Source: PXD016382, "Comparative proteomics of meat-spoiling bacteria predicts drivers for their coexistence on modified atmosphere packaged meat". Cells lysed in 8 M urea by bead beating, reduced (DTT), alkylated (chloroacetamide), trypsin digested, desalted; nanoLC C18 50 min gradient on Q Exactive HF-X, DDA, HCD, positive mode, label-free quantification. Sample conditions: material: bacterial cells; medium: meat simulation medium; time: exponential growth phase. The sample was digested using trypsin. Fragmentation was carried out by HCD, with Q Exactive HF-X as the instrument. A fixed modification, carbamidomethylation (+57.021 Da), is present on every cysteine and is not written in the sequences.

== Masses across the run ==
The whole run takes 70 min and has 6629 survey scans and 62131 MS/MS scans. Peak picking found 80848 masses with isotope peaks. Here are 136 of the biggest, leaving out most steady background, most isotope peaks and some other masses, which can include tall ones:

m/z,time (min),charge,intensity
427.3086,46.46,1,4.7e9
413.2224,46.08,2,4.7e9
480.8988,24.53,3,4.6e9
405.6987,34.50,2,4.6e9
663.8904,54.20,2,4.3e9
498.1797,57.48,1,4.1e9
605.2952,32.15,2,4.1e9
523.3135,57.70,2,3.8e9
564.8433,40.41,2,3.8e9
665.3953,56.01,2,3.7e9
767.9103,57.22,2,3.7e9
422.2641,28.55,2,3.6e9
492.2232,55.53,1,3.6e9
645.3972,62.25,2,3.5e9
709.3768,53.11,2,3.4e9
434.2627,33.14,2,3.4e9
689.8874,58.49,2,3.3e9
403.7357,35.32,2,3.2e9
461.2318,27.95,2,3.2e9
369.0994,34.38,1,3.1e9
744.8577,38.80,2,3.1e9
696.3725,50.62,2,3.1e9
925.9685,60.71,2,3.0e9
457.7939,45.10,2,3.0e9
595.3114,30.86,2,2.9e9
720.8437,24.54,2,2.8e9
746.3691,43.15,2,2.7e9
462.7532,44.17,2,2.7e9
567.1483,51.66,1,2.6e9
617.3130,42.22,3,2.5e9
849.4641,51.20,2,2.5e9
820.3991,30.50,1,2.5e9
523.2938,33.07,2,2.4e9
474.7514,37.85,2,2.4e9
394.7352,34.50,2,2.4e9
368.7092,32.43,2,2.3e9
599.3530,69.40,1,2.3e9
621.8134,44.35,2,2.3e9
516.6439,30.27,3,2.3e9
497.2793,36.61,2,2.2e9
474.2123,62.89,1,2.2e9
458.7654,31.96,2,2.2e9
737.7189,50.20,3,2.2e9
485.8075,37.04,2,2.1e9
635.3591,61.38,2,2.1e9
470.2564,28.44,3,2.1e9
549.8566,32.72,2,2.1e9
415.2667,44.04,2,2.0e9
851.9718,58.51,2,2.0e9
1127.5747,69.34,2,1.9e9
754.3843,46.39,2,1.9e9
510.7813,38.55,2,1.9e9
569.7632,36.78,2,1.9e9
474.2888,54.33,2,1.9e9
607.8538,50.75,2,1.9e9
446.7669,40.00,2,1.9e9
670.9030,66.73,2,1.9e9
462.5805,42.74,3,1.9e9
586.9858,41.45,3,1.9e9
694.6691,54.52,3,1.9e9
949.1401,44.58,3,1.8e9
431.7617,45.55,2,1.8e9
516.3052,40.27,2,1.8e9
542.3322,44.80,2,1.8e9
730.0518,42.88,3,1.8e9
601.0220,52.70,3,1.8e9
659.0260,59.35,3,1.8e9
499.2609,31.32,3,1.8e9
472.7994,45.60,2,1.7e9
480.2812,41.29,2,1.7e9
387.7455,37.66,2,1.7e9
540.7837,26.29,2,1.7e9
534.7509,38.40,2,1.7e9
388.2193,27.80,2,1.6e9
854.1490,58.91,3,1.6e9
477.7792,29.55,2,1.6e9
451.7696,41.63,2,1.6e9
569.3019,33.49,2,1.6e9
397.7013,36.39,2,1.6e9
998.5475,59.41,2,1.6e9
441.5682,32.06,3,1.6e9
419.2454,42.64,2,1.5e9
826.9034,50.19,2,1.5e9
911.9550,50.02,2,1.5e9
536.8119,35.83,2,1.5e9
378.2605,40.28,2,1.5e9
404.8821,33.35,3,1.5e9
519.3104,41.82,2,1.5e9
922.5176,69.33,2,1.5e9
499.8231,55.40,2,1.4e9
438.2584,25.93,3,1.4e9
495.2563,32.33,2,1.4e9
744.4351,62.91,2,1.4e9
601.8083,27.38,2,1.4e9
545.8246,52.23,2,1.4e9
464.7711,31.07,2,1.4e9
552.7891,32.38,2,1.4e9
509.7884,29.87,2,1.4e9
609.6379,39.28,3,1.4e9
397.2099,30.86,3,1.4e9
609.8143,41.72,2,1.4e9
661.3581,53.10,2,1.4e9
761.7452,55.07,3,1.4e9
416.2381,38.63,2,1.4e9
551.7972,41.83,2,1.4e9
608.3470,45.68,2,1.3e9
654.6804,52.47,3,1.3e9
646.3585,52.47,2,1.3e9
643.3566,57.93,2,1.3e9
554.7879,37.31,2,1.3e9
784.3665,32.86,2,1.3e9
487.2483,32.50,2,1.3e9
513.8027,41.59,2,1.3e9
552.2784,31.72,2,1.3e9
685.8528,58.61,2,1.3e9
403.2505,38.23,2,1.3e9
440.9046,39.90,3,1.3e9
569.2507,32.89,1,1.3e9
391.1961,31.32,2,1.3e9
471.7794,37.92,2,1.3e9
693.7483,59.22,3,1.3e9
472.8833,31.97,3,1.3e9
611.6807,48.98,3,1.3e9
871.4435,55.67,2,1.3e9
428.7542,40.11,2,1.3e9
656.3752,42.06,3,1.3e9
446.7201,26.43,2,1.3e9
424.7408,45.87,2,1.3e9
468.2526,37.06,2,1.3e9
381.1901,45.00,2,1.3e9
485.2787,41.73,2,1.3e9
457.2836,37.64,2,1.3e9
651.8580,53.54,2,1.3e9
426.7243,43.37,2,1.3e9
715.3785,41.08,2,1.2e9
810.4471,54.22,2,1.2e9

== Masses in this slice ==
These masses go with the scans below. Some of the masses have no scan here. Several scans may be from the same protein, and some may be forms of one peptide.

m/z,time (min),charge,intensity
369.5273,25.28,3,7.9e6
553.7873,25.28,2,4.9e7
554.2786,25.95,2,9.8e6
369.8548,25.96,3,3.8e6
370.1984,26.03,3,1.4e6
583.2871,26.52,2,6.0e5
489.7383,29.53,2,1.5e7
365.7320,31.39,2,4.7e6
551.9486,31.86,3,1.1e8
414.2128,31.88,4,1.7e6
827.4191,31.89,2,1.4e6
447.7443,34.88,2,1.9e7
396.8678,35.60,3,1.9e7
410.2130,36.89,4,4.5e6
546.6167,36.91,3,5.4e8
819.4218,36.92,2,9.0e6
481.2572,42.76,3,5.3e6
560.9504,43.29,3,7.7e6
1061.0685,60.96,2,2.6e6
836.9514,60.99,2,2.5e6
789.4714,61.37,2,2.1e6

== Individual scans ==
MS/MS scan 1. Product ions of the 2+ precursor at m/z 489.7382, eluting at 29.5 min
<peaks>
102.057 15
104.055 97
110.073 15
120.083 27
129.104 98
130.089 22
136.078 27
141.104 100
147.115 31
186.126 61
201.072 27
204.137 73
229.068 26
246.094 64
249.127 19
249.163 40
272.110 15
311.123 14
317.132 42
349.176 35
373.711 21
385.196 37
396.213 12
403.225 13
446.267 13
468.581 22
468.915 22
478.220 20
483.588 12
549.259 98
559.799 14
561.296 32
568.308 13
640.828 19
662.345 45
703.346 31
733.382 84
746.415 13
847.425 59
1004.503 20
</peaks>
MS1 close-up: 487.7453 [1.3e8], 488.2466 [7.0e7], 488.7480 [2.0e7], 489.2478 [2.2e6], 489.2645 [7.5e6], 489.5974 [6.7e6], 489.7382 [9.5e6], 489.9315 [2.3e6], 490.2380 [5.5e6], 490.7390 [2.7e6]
Annotated peaks:
y1: 147.115
y3: 349.176
y4: 478.220
y5: 549.259
y6: 662.345
y7: 733.382
y8: 847.425
b2: 246.094
b3: 317.132
y1-H2O: 129.104
y1-NH3: 130.089
b2-NH3: 229.068
immonium E: 102.057
immonium M: 104.055
ID: MNALAESDK, 0.99
Protein: Small ribosomal subunit protein uS19 (rpsS, A0AAW9K890)

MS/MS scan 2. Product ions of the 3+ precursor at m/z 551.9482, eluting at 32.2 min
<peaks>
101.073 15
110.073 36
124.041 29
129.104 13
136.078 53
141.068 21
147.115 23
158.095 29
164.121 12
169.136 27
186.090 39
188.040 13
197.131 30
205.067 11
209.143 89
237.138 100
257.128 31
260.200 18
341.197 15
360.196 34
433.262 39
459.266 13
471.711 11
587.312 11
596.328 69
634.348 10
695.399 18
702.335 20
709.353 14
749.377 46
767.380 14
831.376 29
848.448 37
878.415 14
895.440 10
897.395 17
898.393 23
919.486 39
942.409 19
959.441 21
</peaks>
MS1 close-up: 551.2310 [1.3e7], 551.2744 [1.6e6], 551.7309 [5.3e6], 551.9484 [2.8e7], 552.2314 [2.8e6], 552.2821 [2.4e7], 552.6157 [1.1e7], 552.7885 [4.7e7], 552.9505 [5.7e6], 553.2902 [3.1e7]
Annotated peaks:
y1: 147.115
y3: 341.197
y6: 702.335
y7: 831.376
y8: 959.441
y12++: 709.353
b2: 237.138
b4: 433.262
b5: 596.328
b6: 695.399
y1-H2O: 129.104
y7-CH4SO: 767.380
y8-CH4SO: 895.440
y8-NH3: 942.409
y8-NH3++: 471.711
a2: 209.143
internal VP-CO: 169.136
internal VP: 197.131
internal PVY: 360.196
internal VPVY: 459.266
immonium Q: 101.073
immonium H: 110.073
immonium Y: 136.078
ID: HVPVYVQEDM[Oxidation]VGHK, 0.99
Protein: Small ribosomal subunit protein uS19 (rpsS, A0AAW9K890)
Likely co-fragmented peptide: NAAVDATSDIK [z=2] - b2 186.090, b3 257.128, y2 260.200, y6 634.348, y7 749.377, y8 848.448, y9 919.486

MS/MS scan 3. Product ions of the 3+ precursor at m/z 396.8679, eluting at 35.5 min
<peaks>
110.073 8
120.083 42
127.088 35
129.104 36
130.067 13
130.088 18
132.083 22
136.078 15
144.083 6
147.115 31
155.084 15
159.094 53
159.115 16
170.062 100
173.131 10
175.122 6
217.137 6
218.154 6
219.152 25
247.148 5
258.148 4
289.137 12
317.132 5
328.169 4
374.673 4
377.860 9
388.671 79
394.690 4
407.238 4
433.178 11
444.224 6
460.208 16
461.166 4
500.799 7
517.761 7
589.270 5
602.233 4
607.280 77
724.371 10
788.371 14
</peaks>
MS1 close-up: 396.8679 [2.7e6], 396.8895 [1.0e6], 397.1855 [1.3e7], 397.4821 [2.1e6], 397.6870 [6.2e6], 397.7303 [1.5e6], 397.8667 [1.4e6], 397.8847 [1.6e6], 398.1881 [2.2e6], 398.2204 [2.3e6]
Annotated peaks:
y1: 147.115
y3: 407.238
y6: 788.371
y6++: 394.690
y7++: 444.224
y8++: 517.761
y9+++: 377.860
b2: 155.084
y1-H2O: 129.104
y1-NH3: 130.088
y5-H2O++: 328.169
y6-CH4SO: 724.371
a2: 127.088
immonium H: 110.073
immonium F: 120.083
ID: GPFVDEHLM[Oxidation]K, 0.99
Protein: Small ribosomal subunit protein uS19 (rpsS, A0AAW9K890)

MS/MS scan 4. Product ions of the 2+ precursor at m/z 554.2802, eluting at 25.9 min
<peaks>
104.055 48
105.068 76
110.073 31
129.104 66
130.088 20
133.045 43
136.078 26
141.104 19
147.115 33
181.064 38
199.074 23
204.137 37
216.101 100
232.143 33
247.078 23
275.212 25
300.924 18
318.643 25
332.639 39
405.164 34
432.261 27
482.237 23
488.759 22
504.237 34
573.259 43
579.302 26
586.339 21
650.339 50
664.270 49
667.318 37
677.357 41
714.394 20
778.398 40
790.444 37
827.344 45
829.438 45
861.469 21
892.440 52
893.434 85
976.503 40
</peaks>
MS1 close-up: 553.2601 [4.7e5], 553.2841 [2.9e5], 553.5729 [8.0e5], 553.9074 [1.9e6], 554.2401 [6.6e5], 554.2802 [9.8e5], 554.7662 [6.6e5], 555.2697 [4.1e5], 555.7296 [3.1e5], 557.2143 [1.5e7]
Annotated peaks:
y1: 147.115
y2: 275.212
y6: 677.357
y7: 790.444
y8: 861.469
y9: 976.503
y9++: 488.759
b2: 247.078
y1-H2O: 129.104
y1-NH3: 130.088
immonium M: 104.055
ID: MN[Deamidated]ALAESDKK, 0.99
Protein: Small ribosomal subunit protein uS19 (rpsS, A0AAW9K890)

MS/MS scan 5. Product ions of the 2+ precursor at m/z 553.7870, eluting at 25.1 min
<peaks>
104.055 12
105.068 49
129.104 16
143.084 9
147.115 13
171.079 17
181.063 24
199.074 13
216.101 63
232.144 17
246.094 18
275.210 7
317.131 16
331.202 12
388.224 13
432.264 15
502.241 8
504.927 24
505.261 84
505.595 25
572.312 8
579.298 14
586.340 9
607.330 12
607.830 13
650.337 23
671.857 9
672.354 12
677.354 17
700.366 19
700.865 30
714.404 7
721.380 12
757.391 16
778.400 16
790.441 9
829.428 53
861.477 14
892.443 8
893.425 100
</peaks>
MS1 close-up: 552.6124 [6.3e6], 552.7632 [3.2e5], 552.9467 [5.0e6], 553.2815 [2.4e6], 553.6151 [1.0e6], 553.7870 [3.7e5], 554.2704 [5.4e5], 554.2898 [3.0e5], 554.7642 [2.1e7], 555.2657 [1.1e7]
Against scan 4, this peptide measures about 0.99 Da lighter. Recurring here: scan 4's y1, y2, y6, y7 and y8. Moved by the same mass: scan 4's b2 to 246.094.
Annotated peaks:
y1: 147.115
y2: 275.210
y6: 677.354
y7: 790.441
y8: 861.477
b2: 246.094
b3: 317.131
y1-H2O: 129.104
immonium M: 104.055
ID: MNALAESDKK, 0.90
Protein: Small ribosomal subunit protein uS19 (rpsS, A0AAW9K890)
Likely co-fragmented peptide: SQNGAAM[Oxidation]SIGR [z=2] - b2 216.101, y2 232.144, y4 432.264, y5 579.298, y6 650.337, y8 778.400, y9 892.443

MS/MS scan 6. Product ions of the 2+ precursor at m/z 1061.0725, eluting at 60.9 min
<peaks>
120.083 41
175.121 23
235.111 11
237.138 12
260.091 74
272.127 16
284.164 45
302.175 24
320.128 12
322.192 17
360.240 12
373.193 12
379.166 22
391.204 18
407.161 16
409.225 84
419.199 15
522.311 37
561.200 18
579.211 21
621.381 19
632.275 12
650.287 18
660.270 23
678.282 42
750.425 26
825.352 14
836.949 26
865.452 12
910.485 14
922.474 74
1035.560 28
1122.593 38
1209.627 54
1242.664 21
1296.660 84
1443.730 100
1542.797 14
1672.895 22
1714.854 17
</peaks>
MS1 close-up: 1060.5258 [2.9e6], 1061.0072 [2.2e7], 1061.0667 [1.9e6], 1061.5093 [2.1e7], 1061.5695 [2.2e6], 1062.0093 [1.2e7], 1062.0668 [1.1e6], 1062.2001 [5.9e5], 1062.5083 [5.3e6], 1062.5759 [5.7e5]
Annotated peaks:
y3: 360.240
y11: 1242.664
y15: 1672.895
y15++: 836.949
y16++: 910.485
b3: 302.175
b3-H2O: 284.164
immonium F: 120.083
ID: STIFPSFVGYTIAVYDGRK, 0.60; alternatively anything else, 0.40
Protein: Small ribosomal subunit protein uS19 (rpsS, A0AAW9K890), if the peptide is right

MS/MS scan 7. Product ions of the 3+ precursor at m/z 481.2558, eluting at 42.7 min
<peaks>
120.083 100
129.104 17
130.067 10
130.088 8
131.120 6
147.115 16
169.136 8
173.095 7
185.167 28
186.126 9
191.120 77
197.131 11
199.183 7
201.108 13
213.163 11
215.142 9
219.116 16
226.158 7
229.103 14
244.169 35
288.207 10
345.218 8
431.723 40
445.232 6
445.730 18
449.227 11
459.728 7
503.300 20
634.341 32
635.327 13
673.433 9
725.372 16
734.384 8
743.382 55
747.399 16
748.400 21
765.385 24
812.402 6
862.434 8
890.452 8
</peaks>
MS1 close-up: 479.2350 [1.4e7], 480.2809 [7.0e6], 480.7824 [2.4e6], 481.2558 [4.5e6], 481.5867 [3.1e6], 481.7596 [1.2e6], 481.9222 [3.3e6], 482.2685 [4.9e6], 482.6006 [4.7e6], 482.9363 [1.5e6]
Annotated peaks: nothing assigned
ID: no confident match

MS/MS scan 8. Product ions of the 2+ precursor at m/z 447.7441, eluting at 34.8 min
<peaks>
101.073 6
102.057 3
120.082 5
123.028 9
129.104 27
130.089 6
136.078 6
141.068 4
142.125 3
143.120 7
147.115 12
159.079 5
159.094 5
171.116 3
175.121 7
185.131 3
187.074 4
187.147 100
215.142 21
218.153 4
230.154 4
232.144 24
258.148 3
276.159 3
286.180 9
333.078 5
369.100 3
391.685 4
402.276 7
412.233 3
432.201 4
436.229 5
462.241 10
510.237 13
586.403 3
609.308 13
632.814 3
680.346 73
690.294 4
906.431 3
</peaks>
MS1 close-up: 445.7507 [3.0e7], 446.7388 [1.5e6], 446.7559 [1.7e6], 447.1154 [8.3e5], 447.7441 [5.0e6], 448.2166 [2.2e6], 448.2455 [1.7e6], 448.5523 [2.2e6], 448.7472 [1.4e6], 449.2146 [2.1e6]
Annotated peaks:
y1: 175.121
y2: 232.144
y4: 510.237
y5: 609.308
y6: 680.346
b2: 215.142
b3: 286.180
a2: 187.147
internal AV-CO: 143.120
internal AV: 171.116
internal IA: 185.131
immonium Y: 136.078
ID: TIAVYDGR, 0.98
Protein: Small ribosomal subunit protein uS19 (rpsS, A0AAW9K890)

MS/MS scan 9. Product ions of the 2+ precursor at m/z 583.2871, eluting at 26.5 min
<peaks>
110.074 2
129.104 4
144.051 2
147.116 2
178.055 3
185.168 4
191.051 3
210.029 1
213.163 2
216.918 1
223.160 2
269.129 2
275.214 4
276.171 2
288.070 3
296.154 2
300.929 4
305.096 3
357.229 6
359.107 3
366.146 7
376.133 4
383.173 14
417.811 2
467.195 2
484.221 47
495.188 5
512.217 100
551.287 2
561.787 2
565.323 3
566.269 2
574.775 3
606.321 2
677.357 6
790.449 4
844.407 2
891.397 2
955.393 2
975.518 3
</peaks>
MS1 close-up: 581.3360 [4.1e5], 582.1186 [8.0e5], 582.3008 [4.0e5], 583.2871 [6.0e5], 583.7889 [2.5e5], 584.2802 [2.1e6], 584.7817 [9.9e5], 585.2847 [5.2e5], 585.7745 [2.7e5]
Annotated peaks:
y1: 147.116
y2: 275.214
y5: 606.321
y6: 677.357
y7: 790.449
y9: 975.518
b1: 191.051
b2: 305.096
b3: 376.133
y1-H2O: 129.104
b2-NH3: 288.070
b3-NH3: 359.107
prec-CH4SO++: 551.287
prec-NH3++: 574.775
ID: [Carbamyl]-M[Oxidation]NALAESDKK, 0.40; alternatively anything else, 0.60
Protein: Small ribosomal subunit protein uS19 (rpsS, A0AAW9K890), if the peptide is right

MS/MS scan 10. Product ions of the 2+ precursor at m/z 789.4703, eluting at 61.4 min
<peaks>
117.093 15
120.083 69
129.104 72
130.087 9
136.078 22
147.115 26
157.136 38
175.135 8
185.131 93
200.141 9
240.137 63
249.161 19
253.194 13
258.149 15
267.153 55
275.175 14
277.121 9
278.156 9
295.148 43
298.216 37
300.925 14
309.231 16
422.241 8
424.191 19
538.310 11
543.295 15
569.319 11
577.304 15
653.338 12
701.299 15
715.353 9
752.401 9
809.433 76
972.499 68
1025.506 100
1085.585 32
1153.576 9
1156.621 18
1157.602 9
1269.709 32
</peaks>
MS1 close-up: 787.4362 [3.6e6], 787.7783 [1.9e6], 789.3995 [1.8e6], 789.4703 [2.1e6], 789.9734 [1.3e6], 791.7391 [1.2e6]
Annotated peaks: nothing assigned
ID: no confident match

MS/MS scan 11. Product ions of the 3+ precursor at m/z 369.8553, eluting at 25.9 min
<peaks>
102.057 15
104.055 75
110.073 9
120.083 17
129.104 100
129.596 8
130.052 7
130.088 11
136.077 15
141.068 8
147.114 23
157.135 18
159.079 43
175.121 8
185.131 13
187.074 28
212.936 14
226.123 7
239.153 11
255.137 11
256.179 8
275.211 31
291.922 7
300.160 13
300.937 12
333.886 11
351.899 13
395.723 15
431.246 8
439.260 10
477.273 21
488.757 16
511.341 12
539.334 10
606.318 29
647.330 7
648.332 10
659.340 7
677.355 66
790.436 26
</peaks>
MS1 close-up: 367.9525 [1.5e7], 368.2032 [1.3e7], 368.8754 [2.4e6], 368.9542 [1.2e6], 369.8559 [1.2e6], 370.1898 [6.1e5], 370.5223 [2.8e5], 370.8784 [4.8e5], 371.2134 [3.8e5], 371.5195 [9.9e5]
Same neutral mass as scan 4, at another charge and at about the same time. The peaks in common include scan 4's y1, y2, y6, y7 and y9++.
Annotated peaks:
y1: 147.114
y2: 275.211
y4: 477.273
y5: 606.318
y6: 677.355
y7: 790.436
y7++: 395.723
y8++: 431.246
y9++: 488.757
y1-H2O: 129.104
y1-NH3: 130.088
y2-NH3++: 129.596
y6-H2O: 659.340
internal AL-CO: 157.135
internal N[Deamidated]A-CO: 159.079
internal AL: 185.131
internal N[Deamidated]A: 187.074
internal N[Deamidated]AL: 300.160
immonium E: 102.057
immonium M: 104.055
ID: MN[Deamidated]ALAESDKK, 0.99
Protein: Small ribosomal subunit protein uS19 (rpsS, A0AAW9K890)

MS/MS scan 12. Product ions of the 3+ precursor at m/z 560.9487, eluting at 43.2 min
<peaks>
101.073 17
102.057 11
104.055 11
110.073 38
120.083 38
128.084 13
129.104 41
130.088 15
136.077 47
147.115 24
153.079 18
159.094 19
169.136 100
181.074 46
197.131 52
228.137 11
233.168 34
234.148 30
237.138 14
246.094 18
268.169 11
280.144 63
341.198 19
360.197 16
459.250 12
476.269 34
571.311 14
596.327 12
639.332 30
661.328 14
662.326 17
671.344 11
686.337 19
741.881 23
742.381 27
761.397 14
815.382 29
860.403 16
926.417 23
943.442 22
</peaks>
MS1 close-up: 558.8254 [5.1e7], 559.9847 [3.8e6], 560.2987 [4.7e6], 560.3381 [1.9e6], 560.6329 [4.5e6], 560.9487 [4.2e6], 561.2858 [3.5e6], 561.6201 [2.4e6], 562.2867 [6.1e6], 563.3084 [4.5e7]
Annotated peaks:
y1: 147.115
y3: 341.198
y5: 571.311
y6: 686.337
y7: 815.382
y8: 943.442
b1: 181.074
b2: 280.144
b4: 476.269
b5: 639.332
y1-H2O: 129.104
y1-NH3: 130.088
y8-NH3: 926.417
y13-H2O++: 741.881
y13-NH3++: 742.381
a1: 153.079
internal VP-CO: 169.136
internal VP: 197.131
internal VQ: 228.137
internal PVY: 360.197
immonium Q: 101.073
immonium E: 102.057
immonium M: 104.055
immonium H: 110.073
immonium Y: 136.077
ID: [Carbamyl]-HVPVYVQEDMVGHK, 0.85; alternatively anything else, 0.15
Protein: Small ribosomal subunit protein uS19 (rpsS, A0AAW9K890)

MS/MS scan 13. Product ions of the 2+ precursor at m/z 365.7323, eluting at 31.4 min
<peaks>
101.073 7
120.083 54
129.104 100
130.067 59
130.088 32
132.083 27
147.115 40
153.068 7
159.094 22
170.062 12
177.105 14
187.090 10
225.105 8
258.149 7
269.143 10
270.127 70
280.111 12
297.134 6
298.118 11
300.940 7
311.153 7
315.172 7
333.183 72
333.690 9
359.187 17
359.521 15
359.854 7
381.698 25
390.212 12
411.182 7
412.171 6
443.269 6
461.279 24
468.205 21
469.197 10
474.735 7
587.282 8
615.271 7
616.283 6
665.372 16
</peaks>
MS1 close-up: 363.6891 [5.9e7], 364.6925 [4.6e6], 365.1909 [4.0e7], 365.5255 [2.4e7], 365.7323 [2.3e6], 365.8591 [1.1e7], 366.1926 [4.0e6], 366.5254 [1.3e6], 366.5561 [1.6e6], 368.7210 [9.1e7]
Annotated peaks: nothing assigned
ID: unassigned

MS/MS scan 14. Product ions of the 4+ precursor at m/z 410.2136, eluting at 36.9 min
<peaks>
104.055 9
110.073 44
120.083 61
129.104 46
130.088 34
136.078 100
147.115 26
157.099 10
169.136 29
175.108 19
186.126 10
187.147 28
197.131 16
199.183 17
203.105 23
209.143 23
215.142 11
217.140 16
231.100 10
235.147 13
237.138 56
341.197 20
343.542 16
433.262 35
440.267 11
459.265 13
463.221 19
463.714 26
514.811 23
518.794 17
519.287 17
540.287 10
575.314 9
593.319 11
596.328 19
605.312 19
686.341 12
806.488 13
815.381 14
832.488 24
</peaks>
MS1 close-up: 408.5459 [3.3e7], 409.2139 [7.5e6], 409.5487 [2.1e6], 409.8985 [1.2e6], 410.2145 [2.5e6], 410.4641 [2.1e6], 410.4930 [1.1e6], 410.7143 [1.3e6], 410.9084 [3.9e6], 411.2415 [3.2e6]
Against scan 2, this peptide measures about 16.00 Da lighter. The peaks in common include that scan's b2, b4, b5, y1 and y3. Moved by the same mass: scan 2's y6 to 686.341, y7 to 815.381.
Annotated peaks:
y1: 147.115
y3: 341.197
y4: 440.267
y6: 686.341
y7: 815.381
b2: 237.138
b4: 433.262
b5: 596.328
y1-H2O: 129.104
y1-NH3: 130.088
y8-H2O++: 463.221
y8-NH3++: 463.714
a2: 209.143
internal VG: 157.099
internal VP-CO: 169.136
internal VP: 197.131
internal VPVY: 459.265
immonium M: 104.055
immonium H: 110.073
immonium Y: 136.078
ID: HVPVYVQEDMVGHK, 0.99
Protein: Small ribosomal subunit protein uS19 (rpsS, A0AAW9K890)

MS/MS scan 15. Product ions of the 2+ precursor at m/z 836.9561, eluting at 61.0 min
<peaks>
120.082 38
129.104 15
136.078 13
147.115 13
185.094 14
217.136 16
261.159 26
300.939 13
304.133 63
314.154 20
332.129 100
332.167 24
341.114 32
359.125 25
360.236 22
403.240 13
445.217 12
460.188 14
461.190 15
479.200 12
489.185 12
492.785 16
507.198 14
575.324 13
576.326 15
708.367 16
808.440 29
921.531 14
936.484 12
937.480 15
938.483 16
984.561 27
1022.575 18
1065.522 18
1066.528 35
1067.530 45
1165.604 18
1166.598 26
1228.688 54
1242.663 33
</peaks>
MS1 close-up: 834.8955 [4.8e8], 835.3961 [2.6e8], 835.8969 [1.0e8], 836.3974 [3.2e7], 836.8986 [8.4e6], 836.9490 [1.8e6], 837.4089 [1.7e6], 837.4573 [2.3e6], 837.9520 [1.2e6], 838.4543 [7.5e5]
Annotated peaks:
y1: 147.115
y3: 360.236
y7: 808.440
y8: 921.531
y9: 1022.575
y11: 1242.663
b2: 185.094
b3: 332.167
b9: 936.484
y1-H2O: 129.104
b3-H2O: 314.154
immonium F: 120.082
immonium Y: 136.078
ID: PSFVGYTIAVYDGRK, 0.90
Protein: Small ribosomal subunit protein uS19 (rpsS, A0AAW9K890)

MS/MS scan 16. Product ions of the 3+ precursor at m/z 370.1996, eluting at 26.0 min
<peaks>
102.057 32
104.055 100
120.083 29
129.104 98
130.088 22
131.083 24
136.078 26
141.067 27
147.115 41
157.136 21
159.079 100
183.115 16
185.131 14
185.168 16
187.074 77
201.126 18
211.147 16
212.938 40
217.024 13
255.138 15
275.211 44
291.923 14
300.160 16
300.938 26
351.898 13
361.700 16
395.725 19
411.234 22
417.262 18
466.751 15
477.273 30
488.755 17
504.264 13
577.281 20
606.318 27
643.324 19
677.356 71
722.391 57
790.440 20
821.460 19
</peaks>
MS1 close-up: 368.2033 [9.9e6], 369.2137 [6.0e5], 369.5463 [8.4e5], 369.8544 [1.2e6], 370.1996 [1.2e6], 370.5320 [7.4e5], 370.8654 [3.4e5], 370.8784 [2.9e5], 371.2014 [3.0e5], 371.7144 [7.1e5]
Annotated peaks:
y1: 147.115
y2: 275.211
y4: 477.273
y5: 606.318
y6: 677.356
y7: 790.440
y7++: 395.725
y1-H2O: 129.104
y1-NH3: 130.088
immonium E: 102.057
immonium M: 104.055
ID: MNALAESDKK at M+2, 0.65; alternatively MN[Deamidated]ALAESDKK at M+1, 0.20
Either deamidation, or the instrument picked a heavier isotope.
Protein: Small ribosomal subunit protein uS19 (rpsS, A0AAW9K890)

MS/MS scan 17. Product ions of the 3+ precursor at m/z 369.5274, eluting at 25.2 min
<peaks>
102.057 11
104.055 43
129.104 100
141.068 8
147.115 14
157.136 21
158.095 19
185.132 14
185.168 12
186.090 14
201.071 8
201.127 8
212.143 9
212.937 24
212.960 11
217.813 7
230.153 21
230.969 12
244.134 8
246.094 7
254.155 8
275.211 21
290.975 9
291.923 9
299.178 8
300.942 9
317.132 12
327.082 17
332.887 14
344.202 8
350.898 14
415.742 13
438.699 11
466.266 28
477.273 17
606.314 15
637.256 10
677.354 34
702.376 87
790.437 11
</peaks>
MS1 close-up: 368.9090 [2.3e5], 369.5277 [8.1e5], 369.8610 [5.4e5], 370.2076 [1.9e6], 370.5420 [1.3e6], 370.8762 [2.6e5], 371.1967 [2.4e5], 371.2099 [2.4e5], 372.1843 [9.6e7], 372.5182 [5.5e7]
Same neutral mass as scan 5, at another charge and at about the same time. Recurring here: scan 5's b2, b3, y1, y2, y6 and y7.
Annotated peaks:
y1: 147.115
y2: 275.211
y4: 477.273
y5: 606.314
y6: 677.354
y7: 790.437
b2: 246.094
b3: 317.132
y1-H2O: 129.104
internal NAL: 299.178
immonium E: 102.057
immonium M: 104.055
ID: MNALAESDKK, 0.99
Protein: Small ribosomal subunit protein uS19 (rpsS, A0AAW9K890)

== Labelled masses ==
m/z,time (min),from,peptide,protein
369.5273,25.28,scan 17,MNALAESDKK,rpsS
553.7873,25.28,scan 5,MNALAESDKK,rpsS
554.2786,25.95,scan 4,MN[Deamidated]ALAESDKK,rpsS
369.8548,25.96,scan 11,MN[Deamidated]ALAESDKK,rpsS
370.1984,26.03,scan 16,MNALAESDKK at M+2 (uncertain),rpsS
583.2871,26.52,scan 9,[Carbamyl]-M[Oxidation]NALAESDKK (only a guess),"rpsS, if the peptide is right"
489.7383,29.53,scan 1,MNALAESDK,rpsS
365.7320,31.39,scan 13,unlabelled,-
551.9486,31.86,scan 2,HVPVYVQEDM[Oxidation]VGHK,rpsS
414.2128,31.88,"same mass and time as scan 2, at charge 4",HVPVYVQEDM[Oxidation]VGHK,rpsS
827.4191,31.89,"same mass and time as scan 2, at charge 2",HVPVYVQEDM[Oxidation]VGHK,rpsS
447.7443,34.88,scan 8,TIAVYDGR,rpsS
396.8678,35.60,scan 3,GPFVDEHLM[Oxidation]K,rpsS
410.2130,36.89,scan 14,HVPVYVQEDMVGHK,rpsS
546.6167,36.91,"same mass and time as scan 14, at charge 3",HVPVYVQEDMVGHK,rpsS
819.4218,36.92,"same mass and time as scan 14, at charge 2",HVPVYVQEDMVGHK,rpsS
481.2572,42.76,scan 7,unlabelled,-
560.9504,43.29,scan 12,[Carbamyl]-HVPVYVQEDMVGHK,rpsS
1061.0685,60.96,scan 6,STIFPSFVGYTIAVYDGRK (uncertain),"rpsS, if the peptide is right"
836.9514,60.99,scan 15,PSFVGYTIAVYDGRK,rpsS
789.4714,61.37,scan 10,unlabelled,-

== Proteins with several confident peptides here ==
- Scans 1, 2, 3, 4, 5, 8, 11, 12, 14, 15, 16 and 17: 6 peptides of Small ribosomal subunit protein uS19 (rpsS, A0AAW9K890). These scans cover residues 8-17, 19-28 and 42-70 of its 92 residues. Scans 6 and 9 may belong here too.